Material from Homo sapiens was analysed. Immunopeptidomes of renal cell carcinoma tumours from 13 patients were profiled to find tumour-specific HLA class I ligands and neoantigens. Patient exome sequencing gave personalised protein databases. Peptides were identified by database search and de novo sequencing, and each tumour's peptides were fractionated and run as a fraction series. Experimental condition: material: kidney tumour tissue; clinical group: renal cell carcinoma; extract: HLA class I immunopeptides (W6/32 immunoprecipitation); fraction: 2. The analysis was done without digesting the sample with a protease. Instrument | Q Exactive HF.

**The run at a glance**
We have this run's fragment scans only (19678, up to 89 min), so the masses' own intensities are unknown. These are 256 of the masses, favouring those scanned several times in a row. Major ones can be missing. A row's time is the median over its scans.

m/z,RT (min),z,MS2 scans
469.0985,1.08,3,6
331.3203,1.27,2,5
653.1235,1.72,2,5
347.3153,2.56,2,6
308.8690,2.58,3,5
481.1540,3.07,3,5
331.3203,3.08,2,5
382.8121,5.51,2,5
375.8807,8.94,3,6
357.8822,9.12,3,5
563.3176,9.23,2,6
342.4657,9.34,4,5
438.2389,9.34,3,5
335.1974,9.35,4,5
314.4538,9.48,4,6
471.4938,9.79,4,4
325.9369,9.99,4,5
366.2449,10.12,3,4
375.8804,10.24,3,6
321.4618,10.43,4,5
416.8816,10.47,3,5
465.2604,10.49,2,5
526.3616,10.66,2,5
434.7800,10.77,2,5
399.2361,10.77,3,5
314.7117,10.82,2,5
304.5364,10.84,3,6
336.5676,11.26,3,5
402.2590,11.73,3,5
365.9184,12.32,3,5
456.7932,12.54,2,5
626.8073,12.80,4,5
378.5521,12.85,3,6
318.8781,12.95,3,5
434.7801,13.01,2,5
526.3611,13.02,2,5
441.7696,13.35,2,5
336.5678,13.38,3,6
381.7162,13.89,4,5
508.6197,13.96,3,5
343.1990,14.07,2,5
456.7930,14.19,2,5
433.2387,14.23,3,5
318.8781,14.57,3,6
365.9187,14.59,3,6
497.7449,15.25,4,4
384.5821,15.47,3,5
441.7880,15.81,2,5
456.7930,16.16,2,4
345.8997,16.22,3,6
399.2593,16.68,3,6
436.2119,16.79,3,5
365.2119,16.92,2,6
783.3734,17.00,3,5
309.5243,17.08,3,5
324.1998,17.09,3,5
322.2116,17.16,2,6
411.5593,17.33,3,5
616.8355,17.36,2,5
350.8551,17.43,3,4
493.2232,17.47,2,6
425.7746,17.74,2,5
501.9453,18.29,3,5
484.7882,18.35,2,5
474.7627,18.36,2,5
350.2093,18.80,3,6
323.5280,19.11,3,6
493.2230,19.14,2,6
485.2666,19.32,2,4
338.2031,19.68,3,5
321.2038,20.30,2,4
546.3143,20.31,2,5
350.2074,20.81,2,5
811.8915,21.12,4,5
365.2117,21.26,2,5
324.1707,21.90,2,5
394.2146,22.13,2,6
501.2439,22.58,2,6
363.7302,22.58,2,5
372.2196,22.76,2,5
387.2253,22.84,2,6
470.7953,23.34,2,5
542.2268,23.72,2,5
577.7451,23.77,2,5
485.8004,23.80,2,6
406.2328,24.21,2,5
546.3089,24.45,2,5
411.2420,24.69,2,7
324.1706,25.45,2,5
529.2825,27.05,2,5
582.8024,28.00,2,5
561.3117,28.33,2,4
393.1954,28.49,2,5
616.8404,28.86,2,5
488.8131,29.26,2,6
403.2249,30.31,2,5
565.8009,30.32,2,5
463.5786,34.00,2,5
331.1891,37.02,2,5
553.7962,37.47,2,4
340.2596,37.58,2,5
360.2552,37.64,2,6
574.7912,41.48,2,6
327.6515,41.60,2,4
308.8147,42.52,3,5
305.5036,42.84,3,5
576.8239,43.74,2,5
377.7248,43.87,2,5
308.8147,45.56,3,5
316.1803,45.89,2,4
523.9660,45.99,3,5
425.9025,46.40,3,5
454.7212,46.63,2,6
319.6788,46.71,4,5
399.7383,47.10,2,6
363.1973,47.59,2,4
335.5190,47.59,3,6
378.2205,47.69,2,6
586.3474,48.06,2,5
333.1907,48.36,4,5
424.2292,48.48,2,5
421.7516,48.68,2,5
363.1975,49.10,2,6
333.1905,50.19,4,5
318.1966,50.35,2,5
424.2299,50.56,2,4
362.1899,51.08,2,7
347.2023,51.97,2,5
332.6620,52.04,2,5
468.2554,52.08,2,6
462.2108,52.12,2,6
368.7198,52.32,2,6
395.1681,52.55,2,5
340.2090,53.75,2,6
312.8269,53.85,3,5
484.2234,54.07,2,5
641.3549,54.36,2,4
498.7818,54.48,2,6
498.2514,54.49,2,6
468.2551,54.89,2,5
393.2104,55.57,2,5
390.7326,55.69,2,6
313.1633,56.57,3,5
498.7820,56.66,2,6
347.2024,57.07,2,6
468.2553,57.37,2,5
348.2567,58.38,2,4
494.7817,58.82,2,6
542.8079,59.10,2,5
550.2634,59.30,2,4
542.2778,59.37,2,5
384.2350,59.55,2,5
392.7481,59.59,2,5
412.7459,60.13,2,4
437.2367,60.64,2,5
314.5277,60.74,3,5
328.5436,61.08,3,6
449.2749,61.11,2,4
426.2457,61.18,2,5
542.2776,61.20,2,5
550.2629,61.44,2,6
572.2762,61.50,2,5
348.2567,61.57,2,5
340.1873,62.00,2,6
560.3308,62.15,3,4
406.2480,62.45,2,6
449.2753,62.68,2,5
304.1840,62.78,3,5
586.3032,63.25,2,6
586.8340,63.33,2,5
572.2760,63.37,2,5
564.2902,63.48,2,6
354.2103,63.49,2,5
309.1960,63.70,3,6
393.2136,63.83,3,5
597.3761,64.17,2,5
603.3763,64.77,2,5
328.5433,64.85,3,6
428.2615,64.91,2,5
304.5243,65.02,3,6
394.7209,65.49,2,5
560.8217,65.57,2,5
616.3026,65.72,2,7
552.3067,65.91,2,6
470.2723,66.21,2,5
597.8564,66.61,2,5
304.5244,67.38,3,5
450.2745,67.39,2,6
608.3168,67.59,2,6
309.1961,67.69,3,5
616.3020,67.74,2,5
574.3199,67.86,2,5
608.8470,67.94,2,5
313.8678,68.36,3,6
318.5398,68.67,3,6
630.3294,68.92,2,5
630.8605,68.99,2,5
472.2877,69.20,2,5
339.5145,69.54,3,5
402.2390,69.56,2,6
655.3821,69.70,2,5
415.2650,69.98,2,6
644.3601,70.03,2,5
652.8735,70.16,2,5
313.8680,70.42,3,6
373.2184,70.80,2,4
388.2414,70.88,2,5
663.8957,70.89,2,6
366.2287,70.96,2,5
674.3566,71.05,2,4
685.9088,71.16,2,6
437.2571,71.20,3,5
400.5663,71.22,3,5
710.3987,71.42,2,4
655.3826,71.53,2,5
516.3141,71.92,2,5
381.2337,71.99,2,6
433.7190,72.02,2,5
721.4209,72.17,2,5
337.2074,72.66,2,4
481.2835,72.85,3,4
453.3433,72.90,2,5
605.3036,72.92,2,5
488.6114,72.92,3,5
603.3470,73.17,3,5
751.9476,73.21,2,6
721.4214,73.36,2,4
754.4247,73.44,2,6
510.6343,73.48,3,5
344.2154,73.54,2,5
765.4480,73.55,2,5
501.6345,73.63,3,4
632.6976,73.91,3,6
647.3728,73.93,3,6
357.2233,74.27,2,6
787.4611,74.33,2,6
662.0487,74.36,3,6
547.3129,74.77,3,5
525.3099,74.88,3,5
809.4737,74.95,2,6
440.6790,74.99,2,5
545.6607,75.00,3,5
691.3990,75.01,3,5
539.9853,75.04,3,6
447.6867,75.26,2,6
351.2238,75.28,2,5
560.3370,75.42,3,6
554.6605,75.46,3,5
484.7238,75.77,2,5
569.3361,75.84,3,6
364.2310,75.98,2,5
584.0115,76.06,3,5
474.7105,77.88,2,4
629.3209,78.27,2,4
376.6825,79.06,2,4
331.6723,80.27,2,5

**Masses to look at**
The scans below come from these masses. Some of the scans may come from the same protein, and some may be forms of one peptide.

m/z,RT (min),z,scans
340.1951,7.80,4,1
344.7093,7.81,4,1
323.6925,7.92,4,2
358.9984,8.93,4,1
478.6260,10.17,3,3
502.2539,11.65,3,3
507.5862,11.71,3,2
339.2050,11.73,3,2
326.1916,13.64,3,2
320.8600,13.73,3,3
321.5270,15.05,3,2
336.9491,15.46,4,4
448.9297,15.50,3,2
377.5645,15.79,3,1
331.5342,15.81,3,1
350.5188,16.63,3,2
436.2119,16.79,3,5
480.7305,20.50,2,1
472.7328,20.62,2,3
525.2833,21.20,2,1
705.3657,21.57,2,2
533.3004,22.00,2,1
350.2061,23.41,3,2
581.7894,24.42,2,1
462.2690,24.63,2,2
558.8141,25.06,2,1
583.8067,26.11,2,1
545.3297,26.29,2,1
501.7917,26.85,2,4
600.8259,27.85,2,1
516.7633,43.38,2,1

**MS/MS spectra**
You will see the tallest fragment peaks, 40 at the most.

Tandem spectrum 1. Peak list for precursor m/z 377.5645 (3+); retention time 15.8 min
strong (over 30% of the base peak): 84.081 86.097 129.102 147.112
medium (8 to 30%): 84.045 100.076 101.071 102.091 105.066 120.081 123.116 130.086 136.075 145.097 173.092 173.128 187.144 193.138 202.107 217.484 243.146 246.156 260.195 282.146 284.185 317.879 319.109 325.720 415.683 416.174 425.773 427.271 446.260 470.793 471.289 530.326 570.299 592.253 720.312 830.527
Fragment assignments: 147.112 is y1, 260.195 is y2, 187.144 is y3++, 830.527 is y7, 530.326 is y9++, 173.092 is b2, 129.102 is y1-H2O, 130.086 is y1-NH3, 470.793 is y8-H2O++, 471.289 is y8-NH3++, 145.097 is a2, 84.045 is immonium E-H2O, 84.081 is immonium K-NH3, 86.097 is immonium L/I, 101.071 is immonium Q
Interpretation: ATQSLKEILK
Est. probability: 99%
Source protein: RRP12-like protein (RRP12, Q5JTH9)

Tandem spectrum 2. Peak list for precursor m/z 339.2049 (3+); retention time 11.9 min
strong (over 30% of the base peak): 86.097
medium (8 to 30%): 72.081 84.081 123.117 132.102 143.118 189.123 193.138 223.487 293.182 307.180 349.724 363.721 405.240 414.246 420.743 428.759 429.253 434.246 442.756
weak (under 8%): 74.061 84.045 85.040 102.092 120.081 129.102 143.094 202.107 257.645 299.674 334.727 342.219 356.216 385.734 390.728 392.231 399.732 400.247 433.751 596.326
Fragment assignments: 132.102 is y1, 189.123 is y2, 257.645 is b4++, 307.180 is b5++, 363.721 is b6++, 414.246 is b7++, 442.756 is b8++, 596.326 is b5-NH3, 405.240 is b7-H2O++, 433.751 is b8-H2O++, 434.246 is b8-NH3++, 72.081 is immonium V, 74.061 is immonium T, 86.097 is immonium L/I
Interpretation: RRSNVLTGL
Est. probability: 99%
Source protein: E3 SUMO-protein ligase CBX4 (CBX4, O00257)

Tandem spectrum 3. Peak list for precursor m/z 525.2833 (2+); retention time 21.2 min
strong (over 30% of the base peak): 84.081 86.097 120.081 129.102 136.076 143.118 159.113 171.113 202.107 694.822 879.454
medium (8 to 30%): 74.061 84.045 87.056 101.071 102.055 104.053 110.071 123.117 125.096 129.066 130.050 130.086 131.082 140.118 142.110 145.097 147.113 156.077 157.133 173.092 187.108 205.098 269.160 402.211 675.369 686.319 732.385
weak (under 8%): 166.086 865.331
Fragment assignments: 147.113 is y1, 675.369 is y6, 732.385 is y7, 879.454 is y8, 171.113 is b2, 129.102 is y1-H2O, 130.086 is y1-NH3, 143.118 is a2, 74.061 is immonium T, 84.045 is immonium E-H2O, 84.081 is immonium K-NH3, 86.097 is immonium L/I, 87.056 is immonium N, 102.055 is immonium E, 120.081 is immonium F
Interpretation: AVFGEATNLK
Est. probability: 90%
Source protein: DENN domain-containing protein 4C (DENND4C, Q5VZ89)

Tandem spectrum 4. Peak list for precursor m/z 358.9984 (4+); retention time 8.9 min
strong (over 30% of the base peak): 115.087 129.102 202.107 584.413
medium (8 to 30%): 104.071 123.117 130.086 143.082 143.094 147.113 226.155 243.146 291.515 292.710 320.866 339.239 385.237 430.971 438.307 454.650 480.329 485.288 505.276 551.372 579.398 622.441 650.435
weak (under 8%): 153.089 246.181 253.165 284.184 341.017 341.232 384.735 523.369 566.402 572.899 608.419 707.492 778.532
Fragment assignments: 147.113 is y1, 523.369 is b9++, 129.102 is y1-H2O, 130.086 is y1-NH3
Interpretation: LVRPKKLPLIQK
Est. probability: 60%
Next best: another sequence or form, 40%
Source protein: Disintegrin and metalloproteinase domain-containing protein 7 (ADAM7, Q9H2U9), if the peptide is right

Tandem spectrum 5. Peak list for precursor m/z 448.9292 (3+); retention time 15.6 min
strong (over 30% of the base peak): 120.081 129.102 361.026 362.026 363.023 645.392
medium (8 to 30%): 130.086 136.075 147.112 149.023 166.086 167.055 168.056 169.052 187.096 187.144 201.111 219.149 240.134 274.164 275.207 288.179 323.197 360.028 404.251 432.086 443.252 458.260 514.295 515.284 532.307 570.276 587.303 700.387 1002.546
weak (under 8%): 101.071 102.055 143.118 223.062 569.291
Fragment assignments: 147.112 is y1, 275.207 is y2, 404.251 is y3, 532.307 is y4, 645.392 is y5, 323.197 is y5++, 1002.546 is y8, 458.260 is b4, 587.303 is b5, 700.387 is b6, 129.102 is y1-H2O, 130.086 is y1-NH3, 514.295 is y4-H2O, 515.284 is y4-NH3, 569.291 is b5-H2O, 570.276 is b5-NH3, 443.252 is parent-NH3+++, 101.071 is immonium Q, 102.055 is immonium E
Interpretation: KTLDEILQEKK
Est. probability: 99%
Source protein: Cyclin-dependent kinase 11A (CDK11A, Q9UQ88) (or a close relative)

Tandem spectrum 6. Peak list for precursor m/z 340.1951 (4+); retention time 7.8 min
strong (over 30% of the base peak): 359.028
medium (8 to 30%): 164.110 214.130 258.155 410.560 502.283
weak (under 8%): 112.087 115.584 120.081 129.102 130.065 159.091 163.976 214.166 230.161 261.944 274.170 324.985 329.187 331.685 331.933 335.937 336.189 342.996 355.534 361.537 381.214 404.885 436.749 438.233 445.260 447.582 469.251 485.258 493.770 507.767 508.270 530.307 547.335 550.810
Fragment assignments: 547.335 is y4, 274.170 is y4++, 445.260 is y6++, 502.283 is y7++, 550.810 is y8++, 258.155 is b2, 469.251 is b4, 355.534 is b8+++, 129.102 is y1-H2O, 530.307 is y4-NH3, 436.749 is y6-NH3++, 493.770 is y7-NH3++, 230.161 is a2, 335.937 is parent-NH3++++, 112.087 is immonium R-NH3, 120.081 is immonium F, 159.091 is immonium W, 336.189 is parent-NH3++++ isotope
Interpretation: RTPNWRPRFK
Est. probability: 99%
Source protein: Solute carrier family 12 member 7 (SLC12A7, Q9Y666) (or a close relative)

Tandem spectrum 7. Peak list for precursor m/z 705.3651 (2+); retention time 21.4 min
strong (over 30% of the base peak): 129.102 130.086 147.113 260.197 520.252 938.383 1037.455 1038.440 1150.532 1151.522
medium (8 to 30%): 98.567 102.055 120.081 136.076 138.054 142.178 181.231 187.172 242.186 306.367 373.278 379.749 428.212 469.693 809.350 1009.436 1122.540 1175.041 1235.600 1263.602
Fragment assignments: 147.113 is y1, 260.197 is y2, 373.278 is y3, 520.252 is b4, 809.350 is b7, 938.383 is b8, 469.693 is b8++, 1037.455 is b9, 1150.532 is b10, 1263.602 is b11, 129.102 is y1-H2O, 130.086 is y1-NH3, 242.186 is y2-H2O, 1235.600 is y11-H2O, 1122.540 is a10, 102.055 is immonium E, 120.081 is immonium F
Interpretation: RTFDSSDEVILK
Est. probability: 99%
Source protein: Histone lysine demethylase PHF8 (PHF8, Q9UPP1)

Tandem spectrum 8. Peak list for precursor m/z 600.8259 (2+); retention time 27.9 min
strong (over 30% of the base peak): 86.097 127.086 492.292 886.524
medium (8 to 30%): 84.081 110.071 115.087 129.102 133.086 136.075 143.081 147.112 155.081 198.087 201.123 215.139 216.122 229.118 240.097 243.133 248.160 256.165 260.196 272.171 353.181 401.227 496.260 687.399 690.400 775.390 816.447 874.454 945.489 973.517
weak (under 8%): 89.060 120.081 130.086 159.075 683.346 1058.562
Fragment assignments: 147.112 is y1, 260.196 is y2, 687.399 is y6, 816.447 is y7, 945.489 is y8, 1058.562 is y9, 143.081 is b2, 256.165 is b3, 129.102 is y1-H2O, 130.086 is y1-NH3, 115.087 is a2, 84.081 is immonium K-NH3, 86.097 is immonium L/I
Interpretation: AALEEDAQILK
Est. probability: 99%
Source protein: Rho guanine nucleotide exchange factor 7 (ARHGEF7, Q14155) (or a close relative)

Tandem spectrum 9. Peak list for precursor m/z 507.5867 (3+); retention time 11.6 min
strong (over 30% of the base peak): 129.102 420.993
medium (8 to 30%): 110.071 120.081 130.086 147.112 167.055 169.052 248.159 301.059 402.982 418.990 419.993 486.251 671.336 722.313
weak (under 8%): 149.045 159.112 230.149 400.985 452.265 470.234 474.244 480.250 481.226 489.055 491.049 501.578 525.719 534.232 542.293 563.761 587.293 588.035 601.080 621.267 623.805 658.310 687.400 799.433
Fragment assignments: 147.112 is y1, 248.159 is y2, 542.293 is y4, 671.336 is y5, 799.433 is y6, 534.232 is b4, 621.267 is b5, 722.313 is b6, 563.761 is b9++, 129.102 is y1-H2O, 130.086 is y1-NH3, 230.149 is y2-H2O, 470.234 is b4-CH4SO, 658.310 is b6-CH4SO, 481.226 is b8-H2O++, 486.251 is parent-CH4SO+++, 501.578 is parent-H2O+++, 120.081 is immonium F
Interpretation: RTM(+15.99)ESTKEFFTK
Est. probability: 99%
Source protein: UDP-N-acetylhexosamine pyrophosphorylase (UAP1, Q16222)

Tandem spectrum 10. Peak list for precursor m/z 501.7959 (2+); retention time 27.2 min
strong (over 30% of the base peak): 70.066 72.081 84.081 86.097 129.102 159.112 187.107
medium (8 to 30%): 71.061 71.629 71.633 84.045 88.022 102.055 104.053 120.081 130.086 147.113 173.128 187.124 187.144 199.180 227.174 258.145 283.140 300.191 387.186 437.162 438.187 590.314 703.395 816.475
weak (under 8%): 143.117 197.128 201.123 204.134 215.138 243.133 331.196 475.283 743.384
Fragment assignments: 147.113 is y1, 204.134 is y2, 475.283 is y5, 590.314 is y6, 703.395 is y7, 816.475 is y8, 187.107 is b2, 300.191 is b3, 129.102 is y1-H2O, 130.086 is y1-NH3, 159.112 is a2, 199.180 is int(LI-CO), 227.174 is int(LI), 387.186 is int(IDSA), 72.081 is immonium V, 84.081 is immonium K-NH3, 86.097 is immonium L/I
Interpretation: SVLIDSAIGK
Est. probability: 99%
Source protein: Dolichyl pyrophosphate Glc1Man9GlcNAc2 alpha-1,3-glucosyltransferase (ALG8, Q9BVK2)

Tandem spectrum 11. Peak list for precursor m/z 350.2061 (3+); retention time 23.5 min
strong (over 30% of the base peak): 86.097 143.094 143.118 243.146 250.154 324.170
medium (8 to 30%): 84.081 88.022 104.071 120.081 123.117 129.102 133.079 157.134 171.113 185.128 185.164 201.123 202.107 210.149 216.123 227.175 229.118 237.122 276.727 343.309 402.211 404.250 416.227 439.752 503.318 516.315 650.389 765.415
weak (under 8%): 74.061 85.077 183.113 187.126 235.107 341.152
Fragment assignments: -
Interpretation: no confident match

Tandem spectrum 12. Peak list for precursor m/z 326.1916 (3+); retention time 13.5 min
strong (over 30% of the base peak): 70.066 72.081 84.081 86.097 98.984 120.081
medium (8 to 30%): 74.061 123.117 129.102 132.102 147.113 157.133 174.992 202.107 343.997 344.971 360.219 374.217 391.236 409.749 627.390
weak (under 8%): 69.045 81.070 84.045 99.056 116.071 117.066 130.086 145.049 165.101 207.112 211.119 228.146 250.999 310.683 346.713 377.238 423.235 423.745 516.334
Fragment assignments: 132.102 is y1, 228.146 is b2, 627.390 is b6, 423.235 is b8++, 211.119 is b2-NH3, 84.081 is immonium K-NH3, 86.097 is immonium L/I
Interpretation: ARLSAKM(+15.99)AL
Est. probability: 90%
Source protein: Phospholipid transfer protein (PLTP, P55058)

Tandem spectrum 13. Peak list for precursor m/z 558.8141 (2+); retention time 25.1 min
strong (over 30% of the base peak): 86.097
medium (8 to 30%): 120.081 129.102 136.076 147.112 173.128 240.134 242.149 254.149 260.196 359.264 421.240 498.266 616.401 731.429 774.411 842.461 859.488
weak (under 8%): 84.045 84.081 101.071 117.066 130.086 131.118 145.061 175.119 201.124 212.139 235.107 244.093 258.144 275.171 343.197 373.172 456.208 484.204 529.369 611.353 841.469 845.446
Fragment assignments: 147.112 is y1, 260.196 is y2, 359.264 is y3, 529.369 is y5, 616.401 is y6, 731.429 is y7, 859.488 is y8, 145.061 is b2, 258.144 is b3, 129.102 is y1-H2O, 130.086 is y1-NH3, 841.469 is y8-H2O, 842.461 is y8-NH3, 421.240 is y8-H2O++, 240.134 is b3-H2O, 484.204 is b5-NH3, 117.066 is a2, 173.128 is int(SL-CO), 201.124 is int(SL), 242.149 is int(LQ), 244.093 is int(QD), 373.172 is int(DSGI), 84.045 is immonium Q-NH3, 84.081 is immonium K-NH3, 86.097 is immonium L/I, 101.071 is immonium Q
Interpretation: GSLQDSGIVLK
Est. probability: 99%
Source protein: Nesprin-1 (SYNE1, Q8NF91)

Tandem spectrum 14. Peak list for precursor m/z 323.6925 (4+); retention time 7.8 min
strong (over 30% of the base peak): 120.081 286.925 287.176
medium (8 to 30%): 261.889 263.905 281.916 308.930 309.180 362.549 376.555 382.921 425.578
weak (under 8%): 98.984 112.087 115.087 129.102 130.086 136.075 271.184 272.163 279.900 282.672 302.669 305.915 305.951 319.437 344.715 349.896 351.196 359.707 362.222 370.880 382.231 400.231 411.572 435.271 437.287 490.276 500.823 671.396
Fragment assignments: 435.271 is y3, 344.715 is y5++, 490.276 is y7++, 302.669 is b4++, 351.196 is b5++, 671.396 is y5-NH3, 400.231 is y6-NH3++, 319.437 is parent-NH3++++, 112.087 is immonium R-NH3, 120.081 is immonium F, 136.075 is immonium Y
Interpretation: RRYQPRLRF
Est. probability: 98%
Source protein: Chondroitin sulfate glucuronyltransferase (CHPF2, Q9P2E5)

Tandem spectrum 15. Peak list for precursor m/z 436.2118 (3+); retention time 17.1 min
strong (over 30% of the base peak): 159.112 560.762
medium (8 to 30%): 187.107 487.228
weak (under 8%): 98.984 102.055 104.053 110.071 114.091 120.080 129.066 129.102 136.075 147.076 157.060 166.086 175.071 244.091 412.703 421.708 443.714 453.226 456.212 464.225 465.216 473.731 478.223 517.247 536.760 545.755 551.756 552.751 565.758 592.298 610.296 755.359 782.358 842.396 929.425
Fragment assignments: 166.086 is y1, 453.226 is y3, 473.731 is y7++, 517.247 is y8++, 560.762 is y9++, 610.296 is y10++, 187.107 is b2, 592.298 is y4-NH3, 755.359 is y5-NH3, 842.396 is y6-NH3, 929.425 is y7-NH3, 465.216 is y7-NH3++, 551.756 is y9-H2O++, 159.112 is a2, 147.076 is int(SS-CO), 157.060 is int(SS-H2O), 175.071 is int(SS), 104.053 is immonium M, 120.080 is immonium F, 136.075 is immonium Y
Interpretation: SVSSSSYRRMF
Est. probability: 98%
Source protein: Vimentin (VIM, P08670)

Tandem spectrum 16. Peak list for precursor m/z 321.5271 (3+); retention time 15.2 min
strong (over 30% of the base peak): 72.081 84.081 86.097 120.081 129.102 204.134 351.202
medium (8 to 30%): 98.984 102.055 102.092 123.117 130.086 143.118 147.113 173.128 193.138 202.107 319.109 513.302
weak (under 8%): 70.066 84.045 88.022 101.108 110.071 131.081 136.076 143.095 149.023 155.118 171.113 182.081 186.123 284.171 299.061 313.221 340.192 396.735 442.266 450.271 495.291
Fragment assignments: 147.113 is y1, 204.134 is y2, 351.202 is y3, 450.271 is y4, 313.221 is b3, 442.266 is b4, 513.302 is b5, 129.102 is y1-H2O, 130.086 is y1-NH3, 186.123 is y2-H2O, 495.291 is b5-H2O, 101.108 is a1, 143.118 is int(AV-CO), 171.113 is int(AV), 72.081 is immonium V, 84.045 is immonium E-H2O, 84.081 is immonium K-NH3, 86.097 is immonium L/I, 102.055 is immonium E, 120.081 is immonium F
Interpretation: KALEAVFGK
Est. probability: 99%
Source protein: RNA-binding motif protein, X chromosome (RBMX, P38159)

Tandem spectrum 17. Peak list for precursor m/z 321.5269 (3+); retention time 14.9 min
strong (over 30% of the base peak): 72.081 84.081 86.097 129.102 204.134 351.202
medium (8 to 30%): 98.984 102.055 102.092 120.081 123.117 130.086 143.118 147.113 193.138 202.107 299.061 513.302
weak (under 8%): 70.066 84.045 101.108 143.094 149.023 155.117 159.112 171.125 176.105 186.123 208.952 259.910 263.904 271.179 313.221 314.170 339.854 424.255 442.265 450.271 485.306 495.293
The same precursor as scan 16 and at about the same time. The peaks in common include scan 16's b3, b4, b5, y1, y2, y3 and y4.
Fragment assignments: 147.113 is y1, 204.134 is y2, 351.202 is y3, 176.105 is y3++, 450.271 is y4, 313.221 is b3, 442.265 is b4, 513.302 is b5, 129.102 is y1-H2O, 130.086 is y1-NH3, 186.123 is y2-H2O, 424.255 is b4-H2O, 495.293 is b5-H2O, 101.108 is a1, 485.306 is a5, 314.170 is int(ALE), 72.081 is immonium V, 84.045 is immonium E-H2O, 84.081 is immonium K-NH3, 86.097 is immonium L/I, 102.055 is immonium E, 120.081 is immonium F
Interpretation: KALEAVFGK
Est. probability: 99%
Source protein: RNA-binding motif protein, X chromosome (RBMX, P38159)

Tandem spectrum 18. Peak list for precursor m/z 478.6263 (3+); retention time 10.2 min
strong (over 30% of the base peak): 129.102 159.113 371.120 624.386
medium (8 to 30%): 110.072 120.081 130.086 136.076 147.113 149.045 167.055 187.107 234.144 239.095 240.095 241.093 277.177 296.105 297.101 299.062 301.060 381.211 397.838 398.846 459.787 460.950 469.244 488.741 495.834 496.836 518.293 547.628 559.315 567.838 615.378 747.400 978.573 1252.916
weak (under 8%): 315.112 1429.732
Fragment assignments: 147.113 is y1, 234.144 is y2, 381.211 is y3, 978.573 is y8, 567.838 is y9++, 624.386 is y10++, 187.107 is b2, 277.177 is b5++, 129.102 is y1-H2O, 130.086 is y1-NH3, 615.378 is y10-H2O++, 159.113 is a2, 120.081 is immonium F
Interpretation: SVIRPPFKKFSK
Est. probability: 99%
Source protein: Dynactin subunit 5 (DCTN5, Q9BTE1)

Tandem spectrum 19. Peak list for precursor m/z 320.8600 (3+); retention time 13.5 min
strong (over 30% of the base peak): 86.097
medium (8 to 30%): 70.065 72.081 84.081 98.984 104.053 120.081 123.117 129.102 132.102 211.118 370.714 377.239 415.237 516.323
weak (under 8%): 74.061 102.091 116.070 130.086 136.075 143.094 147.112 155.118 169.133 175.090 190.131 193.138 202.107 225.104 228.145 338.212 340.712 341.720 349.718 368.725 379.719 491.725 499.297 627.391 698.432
Against scan 12, this peptide measures about 15.99 Da lighter. Shared peaks include scan 12's b2, b6 and y1. Shifted by that mass, divided by the ion's charge: scan 12's b8++ to 415.237.
Fragment assignments: 132.102 is y1, 228.145 is b2, 499.297 is b5, 627.391 is b6, 379.719 is b7++, 415.237 is b8++, 211.118 is b2-NH3, 370.714 is b7-H2O++, 84.081 is immonium K-NH3, 86.097 is immonium L/I, 104.053 is immonium M
Interpretation: ARLSAKMAL
Est. probability: 99%
Source protein: Phospholipid transfer protein (PLTP, P55058)

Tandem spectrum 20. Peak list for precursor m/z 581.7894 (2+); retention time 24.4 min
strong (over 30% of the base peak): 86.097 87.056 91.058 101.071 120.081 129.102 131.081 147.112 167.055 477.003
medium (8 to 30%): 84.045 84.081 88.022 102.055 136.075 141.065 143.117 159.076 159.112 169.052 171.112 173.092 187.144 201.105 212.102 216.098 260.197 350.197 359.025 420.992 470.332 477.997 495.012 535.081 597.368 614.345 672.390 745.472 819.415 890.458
Fragment assignments: 147.112 is y1, 260.197 is y2, 470.332 is y4, 672.390 is y6, 890.458 is y8, 159.076 is b2, 129.102 is y1-H2O, 141.065 is b2-H2O, 131.081 is a2, 84.081 is immonium K-NH3, 86.097 is immonium L/I, 87.056 is immonium N
Interpretation: GTNAM(+15.99)DSPLLK
Est. probability: 90%
Source protein: Alpha-soluble NSF attachment protein (NAPA, P54920)

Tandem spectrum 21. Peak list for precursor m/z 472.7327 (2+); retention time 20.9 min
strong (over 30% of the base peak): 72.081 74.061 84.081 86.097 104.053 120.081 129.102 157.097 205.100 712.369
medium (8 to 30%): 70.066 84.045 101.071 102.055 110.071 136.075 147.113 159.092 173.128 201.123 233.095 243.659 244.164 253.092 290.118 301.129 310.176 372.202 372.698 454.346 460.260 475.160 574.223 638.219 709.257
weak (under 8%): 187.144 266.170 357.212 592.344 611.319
Fragment assignments: 147.113 is y1, 310.176 is y2, 611.319 is y5, 712.369 is y6, 233.095 is b2, 129.102 is y1-H2O, 74.061 is a1, 205.100 is a2, 290.118 is int(MTG), 84.081 is immonium K-NH3, 86.097 is immonium L/I, 104.053 is immonium M, 136.075 is immonium Y
Interpretation: TMTGMLYK
Est. probability: 95%
Source protein: Mitochondrial import inner membrane translocase subunit Tim23B (TIMM23B, Q5SRD1) (or a close relative)

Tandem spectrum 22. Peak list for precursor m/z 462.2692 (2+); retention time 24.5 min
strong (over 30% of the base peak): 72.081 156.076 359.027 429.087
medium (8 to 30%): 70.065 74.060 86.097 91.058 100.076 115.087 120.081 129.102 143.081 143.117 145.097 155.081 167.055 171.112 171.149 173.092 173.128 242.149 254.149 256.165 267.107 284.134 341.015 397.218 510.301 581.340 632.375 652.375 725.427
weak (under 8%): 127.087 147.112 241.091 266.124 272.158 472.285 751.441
Fragment assignments: 156.076 is y1, 284.134 is y2, 397.218 is y3, 510.301 is y4, 581.340 is y5, 652.375 is y6, 751.441 is y7, 173.092 is b2, 272.158 is b3, 266.124 is y2-H2O, 267.107 is y2-NH3, 155.081 is b2-H2O, 254.149 is b3-H2O, 145.097 is a2, 115.087 is int(AA-CO), 143.081 is int(AA), 143.117 is int(VA-CO), 171.112 is int(VA), 242.149 is int(LQ), 256.165 is int(AAI), 72.081 is immonium V, 74.060 is immonium T, 86.097 is immonium L/I
Interpretation: ATVAAILQH
Est. probability: 99%
Source protein: Jerky protein homolog-like (JRKL, Q9Y4A0)

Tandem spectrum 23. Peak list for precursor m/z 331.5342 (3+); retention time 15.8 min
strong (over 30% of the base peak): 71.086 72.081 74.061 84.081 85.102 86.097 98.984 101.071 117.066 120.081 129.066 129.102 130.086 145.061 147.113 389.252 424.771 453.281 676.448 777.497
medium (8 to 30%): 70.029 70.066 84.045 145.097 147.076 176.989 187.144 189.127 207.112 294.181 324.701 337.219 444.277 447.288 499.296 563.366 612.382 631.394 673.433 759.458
Fragment assignments: 147.113 is y1, 74.061 is y1++, 294.181 is y2, 563.366 is y4, 676.448 is y5, 777.497 is y6, 389.252 is y6++, 424.771 is y7++, 453.281 is y8++, 145.061 is b2, 129.102 is y1-H2O, 130.086 is y1-NH3, 444.277 is y8-H2O++, 117.066 is a2, 101.071 is int(GA-CO), 129.066 is int(GA), 84.081 is immonium K-NH3, 86.097 is immonium L/I, 120.081 is immonium F
Interpretation: SGATIRIFK
Est. probability: 99%
Source protein: Serine palmitoyltransferase 2 (SPTLC2, O15270) (or a close relative)

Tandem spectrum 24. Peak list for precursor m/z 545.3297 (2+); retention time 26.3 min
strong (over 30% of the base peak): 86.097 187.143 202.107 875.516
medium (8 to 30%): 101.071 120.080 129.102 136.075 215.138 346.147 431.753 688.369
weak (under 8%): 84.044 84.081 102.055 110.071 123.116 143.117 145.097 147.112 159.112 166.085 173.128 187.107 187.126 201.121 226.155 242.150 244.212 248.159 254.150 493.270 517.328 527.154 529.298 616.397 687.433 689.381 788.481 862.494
Fragment assignments: 147.112 is y1, 248.159 is y2, 517.328 is y5, 616.397 is y6, 687.433 is y7, 788.481 is y8, 875.516 is y9, 215.138 is b2, 129.102 is y1-H2O, 187.143 is a2, 173.128 is int(IS-CO), 201.121 is int(IS), 84.081 is immonium K-NH3, 86.097 is immonium L/I
Interpretation: TISTAVGLVTK
Est. probability: 99%
Source protein: Histone-lysine N-methyltransferase ASH1L (ASH1L, Q9NR48)

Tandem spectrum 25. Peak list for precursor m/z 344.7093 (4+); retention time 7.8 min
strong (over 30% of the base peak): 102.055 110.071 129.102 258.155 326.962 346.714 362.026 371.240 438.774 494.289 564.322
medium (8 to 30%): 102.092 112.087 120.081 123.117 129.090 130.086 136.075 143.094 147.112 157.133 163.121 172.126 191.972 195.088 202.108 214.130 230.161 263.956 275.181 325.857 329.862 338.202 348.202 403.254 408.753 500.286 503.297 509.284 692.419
Fragment assignments: 147.112 is y1, 564.322 is y4, 692.419 is y5, 346.714 is y5++, 403.254 is y6++, 438.774 is y7++, 503.297 is y8++, 258.155 is b2, 371.240 is b3, 500.286 is b4, 129.102 is y1-H2O, 130.086 is y1-NH3, 338.202 is y5-NH3++, 494.289 is y8-H2O++, 230.161 is a2, 102.055 is immonium E, 112.087 is immonium R-NH3, 120.081 is immonium F
Interpretation: RTIEALKNRFK
Est. probability: 99%
Source protein: Uveal autoantigen with coiled-coil domains and ankyrin repeats (UACA, Q9BZF9)

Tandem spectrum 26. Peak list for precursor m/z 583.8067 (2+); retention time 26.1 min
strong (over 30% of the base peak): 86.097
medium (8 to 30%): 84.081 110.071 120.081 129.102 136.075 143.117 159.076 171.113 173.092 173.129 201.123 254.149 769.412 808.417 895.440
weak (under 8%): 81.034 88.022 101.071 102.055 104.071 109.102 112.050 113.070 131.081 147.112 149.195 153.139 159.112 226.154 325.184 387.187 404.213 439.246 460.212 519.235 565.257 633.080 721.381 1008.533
Fragment assignments: 147.112 is y1, 404.213 is y3, 721.381 is y6, 808.417 is y7, 895.440 is y8, 1008.533 is y9, 159.076 is b2, 129.102 is y1-H2O, 387.187 is y3-NH3, 254.149 is b3-H2O, 131.081 is a2, 173.129 is int(LS-CO), 201.123 is int(LS), 84.081 is immonium K-NH3, 86.097 is immonium L/I, 101.071 is immonium Q, 102.055 is immonium E, 120.081 is immonium F
Interpretation: GTLSSGFLQEK
Est. probability: 99%
Source protein: CD160 antigen (CD160, O95971)

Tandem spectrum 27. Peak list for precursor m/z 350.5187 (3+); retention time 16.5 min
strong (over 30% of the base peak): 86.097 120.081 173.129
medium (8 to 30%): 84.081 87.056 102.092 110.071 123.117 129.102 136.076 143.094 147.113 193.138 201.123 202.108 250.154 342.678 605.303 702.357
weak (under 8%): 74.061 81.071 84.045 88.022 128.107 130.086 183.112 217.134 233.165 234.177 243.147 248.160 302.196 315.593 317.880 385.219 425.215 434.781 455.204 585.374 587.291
Fragment assignments: 147.113 is y1, 74.061 is y1++, 248.160 is y2, 385.219 is y3, 605.303 is y5, 702.357 is y6, 425.215 is y7++, 201.123 is b2, 129.102 is y1-H2O, 130.086 is y1-NH3, 587.291 is y5-H2O, 342.678 is y6-H2O++, 183.112 is b2-H2O, 173.129 is a2, 455.204 is int(PGYH), 84.081 is immonium K-NH3, 86.097 is immonium L/I, 110.071 is immonium H, 120.081 is immonium F, 136.076 is immonium Y
Interpretation: SLFPGYHTK
Est. probability: 99%
Source protein: Multifunctional procollagen lysine hydroxylase and glycosyltransferase LH3 (PLOD3, O60568)

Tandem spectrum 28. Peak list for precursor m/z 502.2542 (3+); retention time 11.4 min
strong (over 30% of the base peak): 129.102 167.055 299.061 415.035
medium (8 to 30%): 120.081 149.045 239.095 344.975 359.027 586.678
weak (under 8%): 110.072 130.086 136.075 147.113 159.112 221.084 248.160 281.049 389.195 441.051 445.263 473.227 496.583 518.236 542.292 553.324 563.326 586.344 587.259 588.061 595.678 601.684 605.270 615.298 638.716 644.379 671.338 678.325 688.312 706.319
Against scan 9, this peptide measures about 16.00 Da lighter. Recurring here: scan 9's y1, y2, y4 and y5. Shifted by that mass: that scan's b4 to 518.236, b5 to 605.270, b6 to 706.319.
Fragment assignments: 147.113 is y1, 248.160 is y2, 542.292 is y4, 671.338 is y5, 389.195 is b3, 518.236 is b4, 605.270 is b5, 706.319 is b6, 129.102 is y1-H2O, 130.086 is y1-NH3, 615.298 is y10-H2O++, 587.259 is b5-H2O, 688.312 is b6-H2O, 473.227 is b8-H2O++, 678.325 is a6, 120.081 is immonium F
Interpretation: RTMESTKEFFTK
Est. probability: 99%
Source protein: UDP-N-acetylhexosamine pyrophosphorylase (UAP1, Q16222)

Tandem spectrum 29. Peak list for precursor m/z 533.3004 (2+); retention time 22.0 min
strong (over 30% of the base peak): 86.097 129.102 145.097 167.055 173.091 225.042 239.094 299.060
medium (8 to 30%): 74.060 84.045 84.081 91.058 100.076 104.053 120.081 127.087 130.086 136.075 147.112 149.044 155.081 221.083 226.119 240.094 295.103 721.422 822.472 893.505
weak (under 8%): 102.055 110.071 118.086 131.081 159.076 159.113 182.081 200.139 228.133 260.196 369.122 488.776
Fragment assignments: 147.112 is y1, 260.196 is y2, 721.422 is y6, 822.472 is y7, 893.505 is y8, 173.091 is b2, 129.102 is y1-H2O, 130.086 is y1-NH3, 488.776 is y9-H2O++, 155.081 is b2-H2O, 226.119 is b3-H2O, 145.097 is a2, 74.060 is immonium T, 84.081 is immonium K-NH3, 86.097 is immonium L/I, 120.081 is immonium F
Interpretation: ATATNSFIIK
Est. probability: 99%
Source protein: Arf-GAP with Rho-GAP domain, ANK repeat and PH domain-containing protein 2 (ARAP2, Q8WZ64)

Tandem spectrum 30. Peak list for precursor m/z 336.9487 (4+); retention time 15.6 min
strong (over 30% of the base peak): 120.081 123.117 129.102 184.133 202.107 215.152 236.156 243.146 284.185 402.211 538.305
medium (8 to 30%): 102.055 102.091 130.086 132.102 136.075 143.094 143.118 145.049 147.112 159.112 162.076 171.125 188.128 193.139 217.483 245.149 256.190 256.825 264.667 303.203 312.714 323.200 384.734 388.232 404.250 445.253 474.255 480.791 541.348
Same neutral mass as scan 5, in a different charge state and at about the same time. Shared peaks include that scan's y1, y3 and y5++.
Fragment assignments: 147.112 is y1, 404.250 is y3, 323.200 is y5++, 129.102 is y1-H2O, 130.086 is y1-NH3, 102.055 is immonium E
Interpretation: KTLDEILQEKK
Est. probability: 90%
Source protein: Cyclin-dependent kinase 11A (CDK11A, Q9UQ88) (or a close relative)

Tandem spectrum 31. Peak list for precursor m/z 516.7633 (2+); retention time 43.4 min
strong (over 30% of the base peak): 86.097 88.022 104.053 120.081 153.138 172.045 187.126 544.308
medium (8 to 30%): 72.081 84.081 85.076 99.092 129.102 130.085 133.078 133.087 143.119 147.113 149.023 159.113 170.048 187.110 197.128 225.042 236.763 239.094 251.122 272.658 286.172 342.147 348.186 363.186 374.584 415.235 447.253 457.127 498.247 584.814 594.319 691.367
Fragment assignments: 147.113 is y1, 348.186 is y3, 447.253 is y4, 544.308 is y5, 272.658 is y5++, 691.367 is y6, 342.147 is b3, 129.102 is y1-H2O, 130.085 is y1-NH3, 72.081 is immonium V, 84.081 is immonium K-NH3, 104.053 is immonium M, 120.081 is immonium F
Interpretation: (-17.03)-QVMFPVNSK
Est. probability: 99%
Source protein: Zinc finger BED domain-containing protein 4 (ZBED4, O75132)

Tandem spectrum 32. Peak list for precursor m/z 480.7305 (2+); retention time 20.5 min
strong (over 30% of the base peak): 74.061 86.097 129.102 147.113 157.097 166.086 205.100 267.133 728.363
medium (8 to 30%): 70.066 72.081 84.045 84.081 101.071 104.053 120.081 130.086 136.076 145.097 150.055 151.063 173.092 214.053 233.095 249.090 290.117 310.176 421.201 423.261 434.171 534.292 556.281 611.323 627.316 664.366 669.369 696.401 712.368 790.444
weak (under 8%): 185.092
Against scan 21, this peptide measures about 16.00 Da heavier. Shared peaks include that scan's b2, y1 and y2. Moved by the same mass: that scan's y5 to 627.316, y6 to 728.363.
Fragment assignments: 147.113 is y1, 310.176 is y2, 423.261 is y3, 627.316 is y5, 728.363 is y6, 233.095 is b2, 129.102 is y1-H2O, 130.086 is y1-NH3, 664.366 is y6-CH4SO, 421.201 is y7-H2O++, 74.061 is a1, 205.100 is a2, 290.117 is int(MTG), 84.081 is immonium K-NH3, 86.097 is immonium L/I, 104.053 is immonium M, 136.076 is immonium Y
Interpretation: TMTGM(+15.99)LYK
Est. probability: 70%
Next best: TM(+15.99)TGMLYK, 25%
Localization is not certain.
Source protein: Mitochondrial import inner membrane translocase subunit Tim23B (TIMM23B, Q5SRD1) (or a close relative)

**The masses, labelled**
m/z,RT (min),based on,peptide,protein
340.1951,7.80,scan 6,RTPNWRPRFK,SLC12A7 (or a close relative)
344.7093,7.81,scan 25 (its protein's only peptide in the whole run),RTIEALKNRFK,UACA (rests on one peptide)
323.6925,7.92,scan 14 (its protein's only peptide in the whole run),RRYQPRLRF,CHPF2 (rests on one peptide)
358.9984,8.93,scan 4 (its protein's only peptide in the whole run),LVRPKKLPLIQK (uncertain),"ADAM7, if the peptide is right (rests on one peptide)"
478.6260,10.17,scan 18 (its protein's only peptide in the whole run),SVIRPPFKKFSK,DCTN5 (rests on one peptide)
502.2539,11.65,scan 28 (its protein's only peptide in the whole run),RTMESTKEFFTK,UAP1 (rests on one peptide)
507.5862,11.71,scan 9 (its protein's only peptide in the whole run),RTM(+15.99)ESTKEFFTK,UAP1 (rests on one peptide)
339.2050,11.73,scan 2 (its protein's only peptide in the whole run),RRSNVLTGL,CBX4 (rests on one peptide)
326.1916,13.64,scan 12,ARLSAKM(+15.99)AL,PLTP
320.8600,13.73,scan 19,ARLSAKMAL,PLTP
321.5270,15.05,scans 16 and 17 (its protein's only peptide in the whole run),KALEAVFGK,RBMX (rests on one peptide)
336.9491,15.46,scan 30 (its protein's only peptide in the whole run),KTLDEILQEKK,CDK11A (or a close relative) (rests on one peptide)
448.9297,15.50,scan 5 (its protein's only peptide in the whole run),KTLDEILQEKK,CDK11A (or a close relative) (rests on one peptide)
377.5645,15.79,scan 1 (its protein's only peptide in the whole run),ATQSLKEILK,RRP12 (rests on one peptide)
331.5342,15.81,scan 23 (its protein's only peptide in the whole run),SGATIRIFK,SPTLC2 (or a close relative) (rests on one peptide)
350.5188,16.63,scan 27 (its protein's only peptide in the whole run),SLFPGYHTK,PLOD3 (rests on one peptide)
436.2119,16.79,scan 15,SVSSSSYRRMF,VIM
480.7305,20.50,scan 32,TMTGM(+15.99)LYK (site uncertain),TIMM23B (or a close relative)
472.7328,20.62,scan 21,TMTGMLYK,TIMM23B (or a close relative)
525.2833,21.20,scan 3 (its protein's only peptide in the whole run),AVFGEATNLK,DENND4C (rests on one peptide)
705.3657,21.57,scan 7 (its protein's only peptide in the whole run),RTFDSSDEVILK,PHF8 (rests on one peptide)
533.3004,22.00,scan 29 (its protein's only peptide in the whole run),ATATNSFIIK,ARAP2 (rests on one peptide)
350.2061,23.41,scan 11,unknown,-
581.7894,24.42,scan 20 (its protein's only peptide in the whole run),GTNAM(+15.99)DSPLLK,NAPA (rests on one peptide)
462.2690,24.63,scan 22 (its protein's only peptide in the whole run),ATVAAILQH,JRKL (rests on one peptide)
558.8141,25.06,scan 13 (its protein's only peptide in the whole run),GSLQDSGIVLK,SYNE1 (rests on one peptide)
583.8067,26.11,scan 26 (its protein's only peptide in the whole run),GTLSSGFLQEK,CD160 (rests on one peptide)
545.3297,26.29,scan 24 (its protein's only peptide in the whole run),TISTAVGLVTK,ASH1L (rests on one peptide)
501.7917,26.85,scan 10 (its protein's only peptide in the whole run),SVLIDSAIGK,ALG8 (rests on one peptide)
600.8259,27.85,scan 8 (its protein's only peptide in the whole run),AALEEDAQILK,ARHGEF7 (or a close relative) (rests on one peptide)
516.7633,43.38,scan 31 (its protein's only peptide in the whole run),(-17.03)-QVMFPVNSK,ZBED4 (rests on one peptide)